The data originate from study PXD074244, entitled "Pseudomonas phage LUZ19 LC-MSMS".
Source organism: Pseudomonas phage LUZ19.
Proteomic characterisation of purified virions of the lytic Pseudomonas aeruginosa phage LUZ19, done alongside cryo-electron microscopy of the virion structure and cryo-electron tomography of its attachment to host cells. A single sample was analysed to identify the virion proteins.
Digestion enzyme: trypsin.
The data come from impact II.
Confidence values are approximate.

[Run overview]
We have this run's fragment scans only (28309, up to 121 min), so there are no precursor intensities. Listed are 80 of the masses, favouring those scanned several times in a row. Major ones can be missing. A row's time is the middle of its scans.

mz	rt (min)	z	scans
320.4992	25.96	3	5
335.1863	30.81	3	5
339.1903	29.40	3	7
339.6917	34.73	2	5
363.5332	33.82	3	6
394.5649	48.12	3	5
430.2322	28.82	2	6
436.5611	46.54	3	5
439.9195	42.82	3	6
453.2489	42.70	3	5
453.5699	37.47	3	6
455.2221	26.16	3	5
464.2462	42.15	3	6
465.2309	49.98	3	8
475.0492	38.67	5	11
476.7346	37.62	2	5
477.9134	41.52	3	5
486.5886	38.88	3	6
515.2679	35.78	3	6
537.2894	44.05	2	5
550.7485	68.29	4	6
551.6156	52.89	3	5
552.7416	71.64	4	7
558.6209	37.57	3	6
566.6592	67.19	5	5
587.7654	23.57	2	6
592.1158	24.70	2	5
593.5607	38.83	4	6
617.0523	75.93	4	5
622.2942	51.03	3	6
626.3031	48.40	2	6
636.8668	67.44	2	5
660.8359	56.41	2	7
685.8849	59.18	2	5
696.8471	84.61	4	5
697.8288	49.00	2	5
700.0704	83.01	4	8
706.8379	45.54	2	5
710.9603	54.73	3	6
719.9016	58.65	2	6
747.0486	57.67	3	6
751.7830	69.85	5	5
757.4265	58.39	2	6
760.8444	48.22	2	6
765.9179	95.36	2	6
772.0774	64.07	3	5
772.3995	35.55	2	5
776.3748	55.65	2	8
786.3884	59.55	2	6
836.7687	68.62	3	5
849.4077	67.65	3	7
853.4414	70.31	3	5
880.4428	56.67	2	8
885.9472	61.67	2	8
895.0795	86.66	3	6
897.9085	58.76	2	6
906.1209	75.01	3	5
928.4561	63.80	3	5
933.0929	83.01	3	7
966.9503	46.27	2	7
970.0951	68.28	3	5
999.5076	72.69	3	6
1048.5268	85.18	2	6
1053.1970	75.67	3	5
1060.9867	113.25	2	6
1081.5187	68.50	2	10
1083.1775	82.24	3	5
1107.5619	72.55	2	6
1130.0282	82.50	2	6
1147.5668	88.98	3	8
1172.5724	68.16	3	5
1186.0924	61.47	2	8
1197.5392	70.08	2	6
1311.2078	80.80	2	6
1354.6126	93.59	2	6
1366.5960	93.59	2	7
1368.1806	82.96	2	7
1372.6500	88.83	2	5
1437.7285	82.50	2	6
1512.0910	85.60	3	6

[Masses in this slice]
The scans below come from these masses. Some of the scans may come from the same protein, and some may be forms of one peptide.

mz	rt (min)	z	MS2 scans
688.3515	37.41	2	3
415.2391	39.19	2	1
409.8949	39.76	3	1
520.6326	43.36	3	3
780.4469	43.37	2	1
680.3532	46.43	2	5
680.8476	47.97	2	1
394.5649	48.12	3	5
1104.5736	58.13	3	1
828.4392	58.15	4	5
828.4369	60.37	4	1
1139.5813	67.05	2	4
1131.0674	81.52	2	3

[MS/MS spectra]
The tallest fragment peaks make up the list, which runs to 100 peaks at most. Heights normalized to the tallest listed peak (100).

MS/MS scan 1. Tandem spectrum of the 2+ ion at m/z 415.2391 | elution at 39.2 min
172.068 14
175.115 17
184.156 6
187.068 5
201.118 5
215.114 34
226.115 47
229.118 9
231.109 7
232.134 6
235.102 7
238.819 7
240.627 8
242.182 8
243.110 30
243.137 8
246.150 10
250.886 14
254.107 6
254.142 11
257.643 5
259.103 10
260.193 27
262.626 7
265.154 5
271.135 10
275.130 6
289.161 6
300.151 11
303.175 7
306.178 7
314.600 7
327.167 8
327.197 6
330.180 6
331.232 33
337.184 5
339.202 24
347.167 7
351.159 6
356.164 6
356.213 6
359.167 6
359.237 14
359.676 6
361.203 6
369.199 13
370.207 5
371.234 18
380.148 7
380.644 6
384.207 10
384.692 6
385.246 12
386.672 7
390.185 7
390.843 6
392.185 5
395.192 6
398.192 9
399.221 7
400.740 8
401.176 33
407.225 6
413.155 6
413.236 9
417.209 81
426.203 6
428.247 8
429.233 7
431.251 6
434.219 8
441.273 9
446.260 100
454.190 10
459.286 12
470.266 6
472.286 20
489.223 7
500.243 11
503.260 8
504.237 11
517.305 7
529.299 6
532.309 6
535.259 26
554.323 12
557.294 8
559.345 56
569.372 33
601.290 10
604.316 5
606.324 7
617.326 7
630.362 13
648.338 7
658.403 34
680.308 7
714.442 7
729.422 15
Matched peaks: 260.193: y2 +LK | 331.232: y3 +A | 446.260: y4 +N(+0.98) | 559.345: y5 +L | 658.403: y6 +V | 172.068: b2 +GN | 271.135: b3 +V | 242.182: y2-H2O | 428.247: y4-H2O | 429.233: y4-NH3 | 254.107: b3-NH3 | 300.151: LN(+0.98)A internal | 327.197: NVL internal | 399.221: VLN(+0.98)A internal | 413.236: LN(+0.98)AL internal
Proposed peptide: GNVLN(+0.98)ALK [99%]

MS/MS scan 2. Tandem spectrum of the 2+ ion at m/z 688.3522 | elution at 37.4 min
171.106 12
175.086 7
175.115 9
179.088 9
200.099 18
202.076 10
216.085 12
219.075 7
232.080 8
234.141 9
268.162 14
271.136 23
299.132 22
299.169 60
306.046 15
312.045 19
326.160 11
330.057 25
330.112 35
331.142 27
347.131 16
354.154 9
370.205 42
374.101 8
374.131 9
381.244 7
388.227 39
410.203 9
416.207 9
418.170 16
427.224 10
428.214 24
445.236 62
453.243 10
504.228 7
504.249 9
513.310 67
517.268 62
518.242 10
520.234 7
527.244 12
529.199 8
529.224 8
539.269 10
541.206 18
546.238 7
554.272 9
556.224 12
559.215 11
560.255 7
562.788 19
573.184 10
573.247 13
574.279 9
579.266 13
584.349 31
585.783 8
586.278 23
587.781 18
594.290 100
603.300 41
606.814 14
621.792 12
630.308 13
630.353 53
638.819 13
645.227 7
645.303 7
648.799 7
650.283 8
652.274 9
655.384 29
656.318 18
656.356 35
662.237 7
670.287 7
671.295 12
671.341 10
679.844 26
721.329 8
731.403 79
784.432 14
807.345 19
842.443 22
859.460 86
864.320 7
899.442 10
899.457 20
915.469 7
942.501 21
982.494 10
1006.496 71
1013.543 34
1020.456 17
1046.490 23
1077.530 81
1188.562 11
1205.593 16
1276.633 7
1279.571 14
Matched peaks: 388.227: y3 +NVR | 517.268: y4 +E | 630.353: y5 +L | 731.403: y6 +T | 859.460: y7 +Q | 1006.496: y8 +M(+15.99) | 1077.530: y9 +A | 539.269: y9^2+ | 1205.593: y10 +Q | 603.300: y10^2+ | 1276.633: y11 +A | 638.819: y11^2+ | 299.169: b3 +VAQ | 370.205: b4 +A | 645.303: b6 +M(+15.99)Q | 842.443: y7-NH3 | 942.501: y8-CH4SO | 1188.562: y10-NH3 | 594.290: y10-H2O^2+ | 606.814: y11-CH4SO^2+ | 630.308: y11-NH3^2+ | 453.243: b5-CH4SO | 656.356: prec-CH4SO^2+ | 679.844: prec-NH3^2+ | 418.170: AQAM(+15.99) internal
Proposed peptide: VAQAM(+15.99)QTLENVR [99%]

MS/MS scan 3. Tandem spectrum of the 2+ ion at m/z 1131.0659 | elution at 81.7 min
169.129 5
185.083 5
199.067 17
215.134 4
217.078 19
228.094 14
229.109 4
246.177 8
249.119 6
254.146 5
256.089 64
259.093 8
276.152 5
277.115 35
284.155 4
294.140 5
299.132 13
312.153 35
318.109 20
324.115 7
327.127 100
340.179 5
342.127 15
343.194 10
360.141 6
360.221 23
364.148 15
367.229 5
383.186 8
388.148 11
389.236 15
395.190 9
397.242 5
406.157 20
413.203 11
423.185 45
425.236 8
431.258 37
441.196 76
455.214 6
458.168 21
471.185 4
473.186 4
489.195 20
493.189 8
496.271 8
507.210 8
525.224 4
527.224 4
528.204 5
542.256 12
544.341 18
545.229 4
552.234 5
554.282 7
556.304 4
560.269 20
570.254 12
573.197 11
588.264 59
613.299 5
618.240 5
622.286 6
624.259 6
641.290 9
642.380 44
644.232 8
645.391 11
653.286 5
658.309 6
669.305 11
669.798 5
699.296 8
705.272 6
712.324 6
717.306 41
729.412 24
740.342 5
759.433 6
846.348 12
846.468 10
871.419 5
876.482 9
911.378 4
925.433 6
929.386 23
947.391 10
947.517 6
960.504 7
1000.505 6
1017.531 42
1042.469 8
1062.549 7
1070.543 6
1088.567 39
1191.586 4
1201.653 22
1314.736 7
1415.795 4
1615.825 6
Matched peaks: 246.177: y2 +VK | 360.221: y3 +N | 431.258: y4 +A | 544.341: y5 +L | 645.391: y6 +T | 759.433: y7 +N | 846.468: y8 +S | 960.504: y9 +N | 1017.531: y10 +G | 1088.567: y11 +A | 1201.653: y12 +L | 1314.736: y13 +L | 1415.795: y14 +T | 312.153: b3 +(-17.03)-QLS | 441.196: b4 +E | 588.264: b5 +F | 717.306: b6 +E | 846.348: b7 +E | 947.391: b8 +T | 343.194: y3-NH3 | 1000.505: y10-NH3 | 1070.543: y11-H2O | 294.140: b3-H2O | 423.185: b4-H2O | 570.254: b5-H2O | 699.296: b6-H2O | 929.386: b8-H2O | 1042.469: b9-H2O | 284.155: a3 | 413.203: a4 | 560.269: a5 | 259.093: EE internal | 277.115: EF internal | 342.127: EET-H2O internal | 360.141: EET internal | 364.148: SEF internal | 388.148: EFE-H2O internal | 406.157: EFE internal | 493.189: SEFE internal | 507.210: FEET internal
Proposed peptide: (-17.03)-QLSEFEETLLAGNSNTLANVK [99%]

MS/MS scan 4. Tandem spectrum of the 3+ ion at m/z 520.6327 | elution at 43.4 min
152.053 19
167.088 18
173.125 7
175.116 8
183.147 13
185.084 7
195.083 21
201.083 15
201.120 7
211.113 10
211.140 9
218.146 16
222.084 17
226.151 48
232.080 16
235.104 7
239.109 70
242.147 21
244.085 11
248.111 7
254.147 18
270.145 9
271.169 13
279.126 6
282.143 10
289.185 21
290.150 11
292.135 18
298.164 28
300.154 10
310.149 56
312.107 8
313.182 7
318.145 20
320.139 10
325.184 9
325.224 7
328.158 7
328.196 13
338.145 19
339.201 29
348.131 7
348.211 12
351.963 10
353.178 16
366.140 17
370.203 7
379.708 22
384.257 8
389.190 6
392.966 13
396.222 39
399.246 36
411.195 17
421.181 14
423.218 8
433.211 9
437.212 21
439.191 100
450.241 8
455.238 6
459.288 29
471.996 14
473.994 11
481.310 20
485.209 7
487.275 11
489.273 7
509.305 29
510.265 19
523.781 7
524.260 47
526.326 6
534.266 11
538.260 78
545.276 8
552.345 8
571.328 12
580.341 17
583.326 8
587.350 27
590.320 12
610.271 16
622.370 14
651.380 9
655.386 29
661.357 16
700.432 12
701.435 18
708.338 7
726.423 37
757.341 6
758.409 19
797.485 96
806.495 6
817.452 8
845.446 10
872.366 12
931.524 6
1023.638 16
Matched peaks: 218.146: y2 +AK | 289.185: y3 +A | 459.288: y5 +GI | 587.350: y6 +Q | 700.432: y7 +L | 797.485: y8 +P | 399.246: y8^2+ | 239.109: b2 +TH | 310.149: b3 +A | 439.191: b4 +E | 538.260: b5 +V | 487.275: b9^2+ | 201.120: y2-NH3 | 384.257: y4-H2O | 292.135: b3-H2O | 421.181: b4-H2O | 411.195: a4 | 510.265: a5 | 242.147: GIA internal | 282.143: AEV-H2O internal | 300.154: AEV internal | 325.224: VPK internal | 338.145: HAE internal | 339.201: PLQ internal | 396.222: PLQG internal | 437.212: HAEV internal | 509.305: PLQGI internal | 580.341: PLQGIA internal
Proposed peptide: THAEVPKPLQGIAAK [99%]

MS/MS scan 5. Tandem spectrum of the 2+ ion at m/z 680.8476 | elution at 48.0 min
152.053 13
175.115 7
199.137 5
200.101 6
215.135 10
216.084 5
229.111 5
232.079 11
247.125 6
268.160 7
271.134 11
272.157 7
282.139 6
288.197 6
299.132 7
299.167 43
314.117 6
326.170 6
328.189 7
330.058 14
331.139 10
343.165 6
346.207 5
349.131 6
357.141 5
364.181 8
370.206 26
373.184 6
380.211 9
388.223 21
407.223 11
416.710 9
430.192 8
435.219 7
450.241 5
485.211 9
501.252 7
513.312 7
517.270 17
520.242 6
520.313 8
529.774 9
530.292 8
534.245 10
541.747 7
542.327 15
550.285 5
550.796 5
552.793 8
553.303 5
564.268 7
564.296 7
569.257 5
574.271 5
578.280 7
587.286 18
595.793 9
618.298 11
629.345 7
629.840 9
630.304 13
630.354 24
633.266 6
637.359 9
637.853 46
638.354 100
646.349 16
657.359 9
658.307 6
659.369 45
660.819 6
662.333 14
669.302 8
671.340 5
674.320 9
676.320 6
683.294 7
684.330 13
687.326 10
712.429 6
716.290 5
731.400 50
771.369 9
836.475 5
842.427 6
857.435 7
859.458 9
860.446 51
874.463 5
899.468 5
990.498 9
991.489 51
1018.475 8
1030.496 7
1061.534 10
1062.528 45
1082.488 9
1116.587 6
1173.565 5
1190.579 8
Compared with scan 2, the neutral mass is about 15.01 Da lighter. The peaks in common include scan 2's b3, b4, y3, y4, y5 and y6. Moved by the same mass, divided by the ion's charge: that scan's y8 to 991.489, y9 to 1062.528, y10 to 1190.579, y10^2+ to 595.793.
Matched peaks: 388.223: y3 +NVR | 517.270: y4 +E | 630.354: y5 +L | 731.400: y6 +T | 860.446: y7 +Q(+0.98) | 991.489: y8 +M | 1062.528: y9 +A | 1190.579: y10 +Q | 595.793: y10^2+ | 299.167: b3 +VAQ | 370.206: b4 +A | 501.252: b5 +M | 842.427: y7-H2O | 1173.565: y10-NH3 | 587.286: y10-NH3^2+ | 282.139: b3-NH3
Proposed peptide: VAQAMQ(+0.98)TLENVR [99%]

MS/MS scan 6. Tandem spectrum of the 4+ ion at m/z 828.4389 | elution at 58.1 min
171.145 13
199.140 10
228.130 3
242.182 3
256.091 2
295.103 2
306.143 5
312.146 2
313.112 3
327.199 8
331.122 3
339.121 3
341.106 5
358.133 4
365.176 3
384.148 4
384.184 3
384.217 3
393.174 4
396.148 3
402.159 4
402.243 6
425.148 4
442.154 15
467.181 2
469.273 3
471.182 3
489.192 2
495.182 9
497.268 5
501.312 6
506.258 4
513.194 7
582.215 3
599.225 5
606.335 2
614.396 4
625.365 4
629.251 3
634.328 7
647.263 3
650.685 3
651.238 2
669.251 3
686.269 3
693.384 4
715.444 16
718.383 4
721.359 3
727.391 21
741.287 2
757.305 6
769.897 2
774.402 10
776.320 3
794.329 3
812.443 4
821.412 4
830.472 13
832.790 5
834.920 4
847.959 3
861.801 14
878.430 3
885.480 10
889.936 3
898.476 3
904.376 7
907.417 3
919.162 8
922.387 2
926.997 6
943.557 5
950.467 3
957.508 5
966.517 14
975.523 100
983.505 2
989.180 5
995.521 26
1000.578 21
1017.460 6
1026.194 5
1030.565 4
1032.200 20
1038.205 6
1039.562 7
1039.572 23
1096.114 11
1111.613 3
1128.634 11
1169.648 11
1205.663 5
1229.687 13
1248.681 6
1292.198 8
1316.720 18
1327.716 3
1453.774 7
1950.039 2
Matched peaks: 402.243: y3 +QVR | 501.312: y4 +V | 614.396: y5 +L | 715.444: y6 +T | 830.472: y7 +D | 943.557: y8 +L | 1000.578: y9 +G | 1128.634: y10 +Q | 1229.687: y11 +T | 1316.720: y12 +S | 1453.774: y13 +H | 727.391: y13^2+ | 812.443: y15^2+ +GI | 847.959: y16^2+ +A | 926.997: y18^2+ +GT | 1950.039: y19 +P | 975.523: y19^2+ | 650.685: y19^3+ | 1039.572: y20^2+ +K | 693.384: y20^3+ | 1096.114: y21^2+ +L | 1169.648: y22^2+ +F | 1248.681: y24^2+ +SA | 832.790: y24^3+ | 1292.198: y25^2+ +S | 861.801: y25^3+ | 1327.716: y26^2+ +A | 885.480: y26^3+ | 919.162: y27^3+ +T | 957.508: y28^3+ +D | 995.521: y30^3+ +GG | 1038.205: y31^3+ +Q | 327.199: b3 +VVQ | 1111.613: y10-NH3 | 606.335: y11-H2O^2+ | 718.383: y13-H2O^2+ | 966.517: y19-H2O^2+ | 1030.565: y20-H2O^2+ | 306.143: SAF internal | 331.122: GGDT internal | 358.133: QGGD internal | 393.174: SSAF internal | 497.268: PGTAGI internal
Proposed peptide: VVQGGDTASSAFLKPGTAGIHSTQGLDTLVQVR [99%]

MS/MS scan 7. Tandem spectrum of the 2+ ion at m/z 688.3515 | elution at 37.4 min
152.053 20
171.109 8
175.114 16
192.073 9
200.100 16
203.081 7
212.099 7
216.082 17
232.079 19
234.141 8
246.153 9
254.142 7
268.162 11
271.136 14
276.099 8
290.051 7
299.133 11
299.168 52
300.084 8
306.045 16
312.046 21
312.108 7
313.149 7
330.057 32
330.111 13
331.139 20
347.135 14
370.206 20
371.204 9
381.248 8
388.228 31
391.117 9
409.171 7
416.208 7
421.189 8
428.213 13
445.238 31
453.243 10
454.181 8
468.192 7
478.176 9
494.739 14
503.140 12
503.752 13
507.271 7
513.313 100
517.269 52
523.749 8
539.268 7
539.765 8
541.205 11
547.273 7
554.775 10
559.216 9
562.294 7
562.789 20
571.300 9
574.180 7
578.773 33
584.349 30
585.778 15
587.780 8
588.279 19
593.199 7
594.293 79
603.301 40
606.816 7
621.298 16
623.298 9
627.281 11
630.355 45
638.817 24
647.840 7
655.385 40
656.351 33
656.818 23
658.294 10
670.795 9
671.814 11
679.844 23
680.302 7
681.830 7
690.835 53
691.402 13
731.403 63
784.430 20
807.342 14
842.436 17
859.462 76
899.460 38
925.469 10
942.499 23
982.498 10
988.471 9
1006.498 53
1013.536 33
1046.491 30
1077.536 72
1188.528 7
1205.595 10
Same precursor as scan 2 and at about the same time. Recurring here: that scan's y6, y7, y8, y9, y9^2+, y10, y10^2+ and y11^2+.
Matched peaks: 388.228: y3 +NVR | 517.269: y4 +E | 630.355: y5 +L | 731.403: y6 +T | 859.462: y7 +Q | 1006.498: y8 +M(+15.99) | 503.752: y8^2+ | 1077.536: y9 +A | 539.268: y9^2+ | 1205.595: y10 +Q | 603.301: y10^2+ | 638.817: y11^2+ +A | 299.168: b3 +VAQ | 370.206: b4 +A | 988.471: b9 | 371.204: y3-NH3 | 842.436: y7-NH3 | 942.499: y8-CH4SO | 494.739: y8-H2O^2+ | 1013.536: y9-CH4SO | 507.271: y9-CH4SO^2+ | 571.300: y10-CH4SO^2+ | 594.293: y10-H2O^2+ | 606.816: y11-CH4SO^2+ | 453.243: b5-CH4SO | 627.281: b6-H2O | 656.351: prec-CH4SO^2+ | 679.844: prec-NH3^2+ | 347.135: QAM(+15.99) internal | 539.765: y9^2+ 13C
Proposed peptide: VAQAM(+15.99)QTLENVR [99%]

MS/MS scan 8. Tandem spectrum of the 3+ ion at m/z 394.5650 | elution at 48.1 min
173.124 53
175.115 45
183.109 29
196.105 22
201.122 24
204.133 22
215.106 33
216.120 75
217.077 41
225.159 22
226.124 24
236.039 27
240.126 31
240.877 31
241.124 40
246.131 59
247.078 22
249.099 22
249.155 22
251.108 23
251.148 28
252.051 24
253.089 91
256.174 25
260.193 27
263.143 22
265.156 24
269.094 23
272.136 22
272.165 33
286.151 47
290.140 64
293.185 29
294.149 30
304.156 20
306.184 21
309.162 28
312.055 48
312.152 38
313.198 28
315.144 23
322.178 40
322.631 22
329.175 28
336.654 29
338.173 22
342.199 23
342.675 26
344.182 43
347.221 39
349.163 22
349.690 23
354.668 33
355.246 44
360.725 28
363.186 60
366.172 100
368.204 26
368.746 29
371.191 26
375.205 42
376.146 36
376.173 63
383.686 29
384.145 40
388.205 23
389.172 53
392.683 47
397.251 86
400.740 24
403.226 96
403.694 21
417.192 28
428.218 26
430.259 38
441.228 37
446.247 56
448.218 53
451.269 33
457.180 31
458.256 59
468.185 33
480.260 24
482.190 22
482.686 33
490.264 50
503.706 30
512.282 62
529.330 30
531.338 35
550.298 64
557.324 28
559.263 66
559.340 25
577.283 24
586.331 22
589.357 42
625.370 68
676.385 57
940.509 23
Matched peaks: 260.193: y2 +LK | 397.251: y3 +H | 512.282: y4 +D | 625.370: y5 +L | 940.509: y8 +SEV | 458.256: b4 | 557.324: b5 +V | 225.159: b2-NH3 | 441.228: b4-NH3 | 430.259: a4 | 529.330: a5
Proposed peptide: KLSEVLDHLK [90%]

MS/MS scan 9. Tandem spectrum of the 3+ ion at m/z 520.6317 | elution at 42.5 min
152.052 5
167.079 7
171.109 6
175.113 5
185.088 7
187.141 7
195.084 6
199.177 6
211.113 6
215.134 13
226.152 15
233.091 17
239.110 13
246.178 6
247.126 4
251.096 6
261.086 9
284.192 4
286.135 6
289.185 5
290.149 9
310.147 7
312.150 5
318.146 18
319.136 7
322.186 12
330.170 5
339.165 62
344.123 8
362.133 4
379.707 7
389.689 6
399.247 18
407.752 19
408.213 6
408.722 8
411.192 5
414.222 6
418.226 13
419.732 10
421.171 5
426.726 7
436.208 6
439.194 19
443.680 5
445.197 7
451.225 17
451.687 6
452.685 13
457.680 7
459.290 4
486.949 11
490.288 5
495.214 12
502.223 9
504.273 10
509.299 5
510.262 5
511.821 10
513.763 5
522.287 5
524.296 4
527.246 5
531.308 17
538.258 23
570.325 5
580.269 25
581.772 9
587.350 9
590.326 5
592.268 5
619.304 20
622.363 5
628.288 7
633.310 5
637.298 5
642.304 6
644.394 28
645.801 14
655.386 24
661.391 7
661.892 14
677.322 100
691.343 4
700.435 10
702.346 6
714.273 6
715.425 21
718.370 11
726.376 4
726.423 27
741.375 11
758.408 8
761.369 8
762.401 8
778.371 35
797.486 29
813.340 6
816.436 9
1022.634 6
The same precursor as scan 4. Recurring here: that scan's b4, b5, y3, y5, y6, y7, y8 and y8^2+.
Matched peaks: 289.185: y3 +AAK | 459.290: y5 +GI | 587.350: y6 +Q | 700.435: y7 +L | 797.486: y8 +P | 399.247: y8^2+ | 1022.634: y10 +PK | 511.821: y10^2+ | 661.391: y13^2+ +AEV | 486.949: y14^3+ +H | 239.110: b2 +TH | 310.147: b3 +A | 439.194: b4 +E | 538.258: b5 +V | 570.325: y6-NH3 | 510.262: a5
Proposed peptide: THAEVPKPLQGIAAK [99%]
Further peaks fit a co-eluting peptide: EMTPEEFR, 2+, precursor 519.73. Ions: 322.186: y2 | 451.225: y3 | 580.269: y4 | 677.322: y5 | 778.371: y6

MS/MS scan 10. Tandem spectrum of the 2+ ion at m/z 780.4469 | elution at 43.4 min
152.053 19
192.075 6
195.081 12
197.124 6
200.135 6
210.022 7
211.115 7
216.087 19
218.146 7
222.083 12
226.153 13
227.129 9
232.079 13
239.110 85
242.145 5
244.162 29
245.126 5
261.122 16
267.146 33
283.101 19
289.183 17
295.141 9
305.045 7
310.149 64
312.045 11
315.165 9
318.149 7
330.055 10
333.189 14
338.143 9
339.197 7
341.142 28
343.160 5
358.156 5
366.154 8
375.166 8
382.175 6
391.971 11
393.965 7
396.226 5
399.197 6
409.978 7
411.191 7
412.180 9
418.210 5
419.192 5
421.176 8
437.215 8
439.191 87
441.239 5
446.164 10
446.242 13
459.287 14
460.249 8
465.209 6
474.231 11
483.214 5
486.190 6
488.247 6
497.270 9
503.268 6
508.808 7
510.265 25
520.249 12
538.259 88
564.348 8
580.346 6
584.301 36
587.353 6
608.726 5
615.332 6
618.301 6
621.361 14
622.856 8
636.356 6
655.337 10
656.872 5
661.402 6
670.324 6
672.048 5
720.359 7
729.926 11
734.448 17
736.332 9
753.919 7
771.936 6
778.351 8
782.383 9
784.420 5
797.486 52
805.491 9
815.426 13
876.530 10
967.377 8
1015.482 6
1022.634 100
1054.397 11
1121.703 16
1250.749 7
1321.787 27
Same neutral mass as scan 4, at another charge and at about the same time. Recurring here: scan 4's b3, b4, b5, y2, y3, y5, y6 and y8.
Matched peaks: 218.146: y2 +AK | 289.183: y3 +A | 459.287: y5 +GI | 587.353: y6 +Q | 797.486: y8 +PL | 1022.634: y10 +PK | 1121.703: y11 +V | 1250.749: y12 +E | 1321.787: y13 +A | 661.402: y13^2+ | 729.926: y14^2+ +H | 239.110: b2 +TH | 310.149: b3 +A | 439.191: b4 +E | 538.259: b5 +V | 636.356: b12^2+ | 421.176: b4-H2O | 520.249: b5-H2O | 211.115: a2 | 510.265: a5 | 771.936: prec-NH3^2+ | 226.153: PK internal | 338.143: HAE internal | 396.226: PLQG internal | 437.215: HAEV internal | 564.348: PKPLQ internal | 580.346: PLQGIA internal
Proposed peptide: THAEVPKPLQGIAAK [99%]

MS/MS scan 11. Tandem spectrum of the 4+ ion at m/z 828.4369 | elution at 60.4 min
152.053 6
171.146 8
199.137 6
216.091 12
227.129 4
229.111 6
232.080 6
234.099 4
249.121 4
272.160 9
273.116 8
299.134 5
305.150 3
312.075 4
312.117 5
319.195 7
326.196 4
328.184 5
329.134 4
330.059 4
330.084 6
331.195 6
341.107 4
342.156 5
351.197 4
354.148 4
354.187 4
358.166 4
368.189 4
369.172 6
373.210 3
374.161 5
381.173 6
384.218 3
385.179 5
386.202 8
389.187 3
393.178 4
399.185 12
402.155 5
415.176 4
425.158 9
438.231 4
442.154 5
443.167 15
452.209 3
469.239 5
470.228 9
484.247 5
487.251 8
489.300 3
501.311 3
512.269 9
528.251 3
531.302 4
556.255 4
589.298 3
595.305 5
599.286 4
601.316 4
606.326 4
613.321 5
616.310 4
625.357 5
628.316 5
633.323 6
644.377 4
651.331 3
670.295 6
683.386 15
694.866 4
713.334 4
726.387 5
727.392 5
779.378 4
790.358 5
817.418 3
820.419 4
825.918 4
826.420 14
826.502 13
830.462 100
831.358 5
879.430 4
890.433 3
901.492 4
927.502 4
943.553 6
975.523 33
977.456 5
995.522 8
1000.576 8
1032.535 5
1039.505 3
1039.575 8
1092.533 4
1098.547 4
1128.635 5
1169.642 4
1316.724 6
Same precursor as scan 6, but 2 min later. The peaks in common include that scan's y9, y10, y12, y13^2+, y19^2+, y20^2+, y22^2+ and y30^3+.
Matched peaks: 501.311: y4 | 830.462: y7 +DTL | 943.553: y8 +L | 1000.576: y9 +G | 1128.635: y10 +Q | 1316.724: y12 +ST | 727.392: y13^2+ +H | 975.523: y19^2+ | 1039.575: y20^2+ +K | 1169.642: y22^2+ +FL | 995.522: y30^3+ | 384.218: b4 | 1032.535: b22-H2O^2+ | 171.146: a2 | 393.178: SSAF internal
Proposed peptide: VVQGGDTASSAFLKPGTAGIHSTQGLDTLVQVR [90%]

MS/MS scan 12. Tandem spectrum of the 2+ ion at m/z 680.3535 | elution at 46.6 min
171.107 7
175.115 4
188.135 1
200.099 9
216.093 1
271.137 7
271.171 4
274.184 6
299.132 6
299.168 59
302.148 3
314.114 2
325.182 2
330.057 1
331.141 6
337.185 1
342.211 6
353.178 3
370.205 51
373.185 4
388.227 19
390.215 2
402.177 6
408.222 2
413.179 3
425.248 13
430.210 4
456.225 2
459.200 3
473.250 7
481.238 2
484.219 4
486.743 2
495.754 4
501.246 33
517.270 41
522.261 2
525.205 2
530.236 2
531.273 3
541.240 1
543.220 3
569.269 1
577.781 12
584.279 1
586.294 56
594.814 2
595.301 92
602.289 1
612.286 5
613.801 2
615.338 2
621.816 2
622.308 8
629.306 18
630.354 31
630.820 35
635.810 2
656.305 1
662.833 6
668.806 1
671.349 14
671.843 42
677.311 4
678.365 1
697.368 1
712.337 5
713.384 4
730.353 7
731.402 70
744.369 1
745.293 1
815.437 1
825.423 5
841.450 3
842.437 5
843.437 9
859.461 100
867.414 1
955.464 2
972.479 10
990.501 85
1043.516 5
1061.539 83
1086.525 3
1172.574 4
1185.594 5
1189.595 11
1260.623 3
Against scan 5, this peptide measures about 0.99 Da lighter. The peaks in common include scan 5's b3, b4, b5, y3, y4, y5 and y6. Shifted by that mass, divided by the ion's charge: that scan's y7 to 859.461, y8 to 990.501, y9 to 1061.539, y10 to 1189.595, y10^2+ to 595.301.
Matched peaks: 274.184: y2 +VR | 388.227: y3 +N | 517.270: y4 +E | 630.354: y5 +L | 731.402: y6 +T | 859.461: y7 +Q | 990.501: y8 +M | 495.754: y8^2+ | 1061.539: y9 +A | 531.273: y9^2+ | 1189.595: y10 +Q | 595.301: y10^2+ | 1260.623: y11 +A | 630.820: y11^2+ | 299.168: b3 +VAQ | 370.205: b4 +A | 501.246: b5 +M | 629.306: b6 +Q | 730.353: b7 +T | 843.437: b8 +L | 972.479: b9 +E | 1086.525: b10 +N | 1185.594: b11 +V | 841.450: y7-H2O | 842.437: y7-NH3 | 522.261: y9-H2O^2+ | 1172.574: y10-NH3 | 586.294: y10-H2O^2+ | 621.816: y11-H2O^2+ | 622.308: y11-NH3^2+ | 353.178: b4-NH3 | 484.219: b5-NH3 | 712.337: b7-H2O | 825.423: b8-H2O | 342.211: a4 | 473.250: a5 | 815.437: a8 | 671.349: prec-H2O^2+ | 671.843: prec-NH3^2+ | 271.137: AQA internal | 331.141: QAM internal | 402.177: AQAM internal | 459.200: QAMQ internal
Proposed peptide: VAQAMQTLENVR [99%]

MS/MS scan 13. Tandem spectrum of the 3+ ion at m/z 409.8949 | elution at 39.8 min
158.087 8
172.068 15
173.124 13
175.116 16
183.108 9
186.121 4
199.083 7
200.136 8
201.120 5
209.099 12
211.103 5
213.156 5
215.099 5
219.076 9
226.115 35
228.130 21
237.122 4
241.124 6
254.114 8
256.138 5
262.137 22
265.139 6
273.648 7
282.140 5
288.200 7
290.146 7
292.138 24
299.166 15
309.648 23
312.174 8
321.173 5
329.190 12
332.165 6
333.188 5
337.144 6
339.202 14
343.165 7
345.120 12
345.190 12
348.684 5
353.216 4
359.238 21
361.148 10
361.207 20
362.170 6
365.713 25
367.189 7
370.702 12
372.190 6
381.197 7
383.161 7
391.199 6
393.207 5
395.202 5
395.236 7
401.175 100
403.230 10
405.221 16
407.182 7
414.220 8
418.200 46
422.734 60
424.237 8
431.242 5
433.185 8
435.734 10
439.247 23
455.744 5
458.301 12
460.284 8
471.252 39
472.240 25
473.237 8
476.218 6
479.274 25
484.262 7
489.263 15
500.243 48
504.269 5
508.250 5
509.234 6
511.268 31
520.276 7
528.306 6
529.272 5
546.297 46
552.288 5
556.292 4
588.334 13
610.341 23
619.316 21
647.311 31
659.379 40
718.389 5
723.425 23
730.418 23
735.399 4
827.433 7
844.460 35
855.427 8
Matched peaks: 175.116: y1 +R | 290.146: y2 +D | 418.200: y3 +Q | 546.297: y4 +K | 273.648: y4^2+ | 659.379: y5 +L | 730.418: y6 +A | 365.713: y6^2+ | 844.460: y7 +N | 422.734: y7^2+ | 479.274: y8^2+ +L | 172.068: b2 +GN | 401.175: y3-NH3 | 529.272: y4-NH3 | 265.139: y4-NH3^2+ | 827.433: y7-NH3 | 414.220: y7-NH3^2+ | 254.114: b3-NH3 | 367.189: b4-NH3
Proposed peptide: GNVLNALKQDR [99%]

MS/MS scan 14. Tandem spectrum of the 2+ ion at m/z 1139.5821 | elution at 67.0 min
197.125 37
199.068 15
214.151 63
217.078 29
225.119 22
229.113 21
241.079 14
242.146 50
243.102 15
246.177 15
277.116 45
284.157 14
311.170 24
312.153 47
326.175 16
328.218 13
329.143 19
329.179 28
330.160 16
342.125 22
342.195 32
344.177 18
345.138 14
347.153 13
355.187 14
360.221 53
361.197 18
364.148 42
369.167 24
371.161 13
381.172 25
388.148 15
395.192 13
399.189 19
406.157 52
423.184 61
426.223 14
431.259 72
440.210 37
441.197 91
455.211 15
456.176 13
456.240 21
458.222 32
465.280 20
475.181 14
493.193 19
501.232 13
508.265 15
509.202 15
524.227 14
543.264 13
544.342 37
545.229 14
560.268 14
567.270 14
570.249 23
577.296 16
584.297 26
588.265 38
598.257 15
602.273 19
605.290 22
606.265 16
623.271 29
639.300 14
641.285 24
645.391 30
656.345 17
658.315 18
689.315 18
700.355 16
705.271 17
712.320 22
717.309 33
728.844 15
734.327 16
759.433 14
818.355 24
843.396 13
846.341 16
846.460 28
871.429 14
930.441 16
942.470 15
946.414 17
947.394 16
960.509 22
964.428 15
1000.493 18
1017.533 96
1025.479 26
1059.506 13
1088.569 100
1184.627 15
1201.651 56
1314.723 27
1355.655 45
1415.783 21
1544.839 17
Compared with scan 3, this peptide measures about 17.03 Da heavier. The peaks in common include that scan's y7, y8, y9, y10, y11, y12, y13 and y14. Shifted by that mass: that scan's b3 to 329.179, b4 to 458.222, b5 to 605.290, b6 to 734.327, b8 to 964.428.
Matched peaks: 246.177: y2 +VK | 360.221: y3 +N | 431.259: y4 +A | 544.342: y5 +L | 645.391: y6 +T | 759.433: y7 +N | 846.460: y8 +S | 960.509: y9 +N | 1017.533: y10 +G | 1088.569: y11 +A | 1201.651: y12 +L | 1314.723: y13 +L | 1415.783: y14 +T | 1544.839: y15 +E | 242.146: b2 +QL | 329.179: b3 +S | 458.222: b4 +E | 605.290: b5 +F | 734.327: b6 +E | 964.428: b8 +ET | 1000.493: y10-NH3 | 1184.627: y12-NH3 | 225.119: b2-NH3 | 311.170: b3-H2O | 312.153: b3-NH3 | 440.210: b4-H2O | 441.197: b4-NH3 | 588.265: b5-NH3 | 717.309: b6-NH3 | 846.341: b7-NH3 | 946.414: b8-H2O | 947.394: b8-NH3 | 1059.506: b9-H2O | 577.296: a5 | 277.116: EF internal | 344.177: ETL internal | 364.148: SEF internal | 388.148: EFE-H2O internal | 406.157: EFE internal | 493.193: SEFE internal
Proposed peptide: QLSEFEETLLAGNSNTLANVK [99%]

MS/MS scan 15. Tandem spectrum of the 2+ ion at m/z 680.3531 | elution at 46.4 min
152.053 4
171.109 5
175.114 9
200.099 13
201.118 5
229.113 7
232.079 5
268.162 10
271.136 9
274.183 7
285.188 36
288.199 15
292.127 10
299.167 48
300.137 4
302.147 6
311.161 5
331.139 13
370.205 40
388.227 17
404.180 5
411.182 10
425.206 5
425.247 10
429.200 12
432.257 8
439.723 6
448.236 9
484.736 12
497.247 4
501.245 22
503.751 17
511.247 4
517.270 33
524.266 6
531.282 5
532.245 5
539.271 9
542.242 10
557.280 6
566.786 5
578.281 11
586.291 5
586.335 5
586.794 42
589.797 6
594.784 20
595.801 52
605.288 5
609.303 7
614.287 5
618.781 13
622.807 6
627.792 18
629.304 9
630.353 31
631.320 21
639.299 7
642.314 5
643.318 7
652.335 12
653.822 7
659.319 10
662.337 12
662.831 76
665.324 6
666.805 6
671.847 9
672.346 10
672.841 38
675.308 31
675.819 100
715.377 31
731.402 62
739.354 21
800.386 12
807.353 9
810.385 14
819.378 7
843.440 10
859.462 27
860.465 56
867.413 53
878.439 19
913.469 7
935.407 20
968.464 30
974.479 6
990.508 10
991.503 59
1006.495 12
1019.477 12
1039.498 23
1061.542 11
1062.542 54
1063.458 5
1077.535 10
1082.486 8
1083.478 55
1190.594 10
Same precursor as scan 12 and at about the same time. The peaks in common include that scan's y3, y4, y5, y6, y7, y8, y9 and y9^2+.
Matched peaks: 274.183: y2 +VR | 388.227: y3 +N | 517.270: y4 +E | 630.353: y5 +L | 731.402: y6 +T | 859.462: y7 +Q | 990.508: y8 +M | 1061.542: y9 +A | 531.282: y9^2+ | 171.109: b2 +VA | 299.167: b3 +Q | 370.205: b4 +A | 501.245: b5 +M | 629.304: b6 +Q | 843.440: b8 +TL | 586.291: y10-H2O^2+ | 586.794: y10-NH3^2+ | 671.847: prec-NH3^2+ | 271.136: AQA internal | 331.139: QAM internal | 672.346: prec-NH3^2+ 13C
Proposed peptide: VAQAMQTLENVR [99%]

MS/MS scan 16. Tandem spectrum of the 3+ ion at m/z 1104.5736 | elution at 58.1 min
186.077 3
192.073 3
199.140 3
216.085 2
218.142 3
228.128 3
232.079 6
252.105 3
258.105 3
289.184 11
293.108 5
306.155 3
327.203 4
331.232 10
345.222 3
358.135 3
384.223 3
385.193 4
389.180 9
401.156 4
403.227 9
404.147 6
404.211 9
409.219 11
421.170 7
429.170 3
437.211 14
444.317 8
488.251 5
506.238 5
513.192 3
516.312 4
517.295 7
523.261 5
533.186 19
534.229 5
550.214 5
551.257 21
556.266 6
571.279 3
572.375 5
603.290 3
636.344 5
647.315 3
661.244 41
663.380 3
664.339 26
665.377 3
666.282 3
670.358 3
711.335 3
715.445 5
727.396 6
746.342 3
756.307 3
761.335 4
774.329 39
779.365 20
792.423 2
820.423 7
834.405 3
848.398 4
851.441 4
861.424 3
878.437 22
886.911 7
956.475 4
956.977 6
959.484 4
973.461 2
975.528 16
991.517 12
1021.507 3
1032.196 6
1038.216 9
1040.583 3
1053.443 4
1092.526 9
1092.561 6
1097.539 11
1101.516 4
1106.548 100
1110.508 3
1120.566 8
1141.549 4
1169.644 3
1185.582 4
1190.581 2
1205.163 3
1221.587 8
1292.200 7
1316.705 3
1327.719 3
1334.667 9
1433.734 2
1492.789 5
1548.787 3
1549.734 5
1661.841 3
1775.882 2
Matched peaks: 715.445: y6 | 1316.705: y12 | 727.396: y13^2+ +H | 975.528: y19^2+ | 1169.644: y22^2+ +FLK | 1205.163: y23^2+ +A | 1292.200: y25^2+ +SS | 1327.719: y26^2+ +A | 1492.789: y30^2+ | 199.140: b2 +VV | 327.203: b3 +Q | 384.223: b4 +G | 556.266: b6 +GD | 973.461: b11 | 711.335: b8-NH3
Proposed peptide: VVQGGDTASSAFLKPGTAGIHSTQGLDTLVQVR with an M+1 precursor [90%]

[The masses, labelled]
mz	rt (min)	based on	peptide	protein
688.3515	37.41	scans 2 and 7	VAQAM(+15.99)QTLENVR	gp37
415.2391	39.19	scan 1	GNVLN(+0.98)ALK	gp37
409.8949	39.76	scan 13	GNVLNALKQDR	gp37
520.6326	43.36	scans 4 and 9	THAEVPKPLQGIAAK	gp37
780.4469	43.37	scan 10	THAEVPKPLQGIAAK	gp37
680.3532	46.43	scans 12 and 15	VAQAMQTLENVR	gp37
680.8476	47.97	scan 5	VAQAMQ(+0.98)TLENVR	gp37
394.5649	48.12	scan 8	KLSEVLDHLK	gp37
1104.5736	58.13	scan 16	VVQGGDTASSAFLKPGTAGIHSTQGLDTLVQVR with an M+1 precursor	gp37
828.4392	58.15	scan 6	VVQGGDTASSAFLKPGTAGIHSTQGLDTLVQVR	gp37
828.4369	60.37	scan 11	VVQGGDTASSAFLKPGTAGIHSTQGLDTLVQVR	gp37
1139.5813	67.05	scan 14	QLSEFEETLLAGNSNTLANVK	gp37
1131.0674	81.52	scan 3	(-17.03)-QLSEFEETLLAGNSNTLANVK	gp37

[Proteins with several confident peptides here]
- Scans 1, 2, 3, 4, 5, 6, 7, 8, 9, 10, 11, 12, 13, 14, 15 and 16: 7 peptides of Internal virion protein (gp37, A9J7C5). These scans cover residues 331-355, 374-406, 448-470 and 475-495 of its 1337 residues.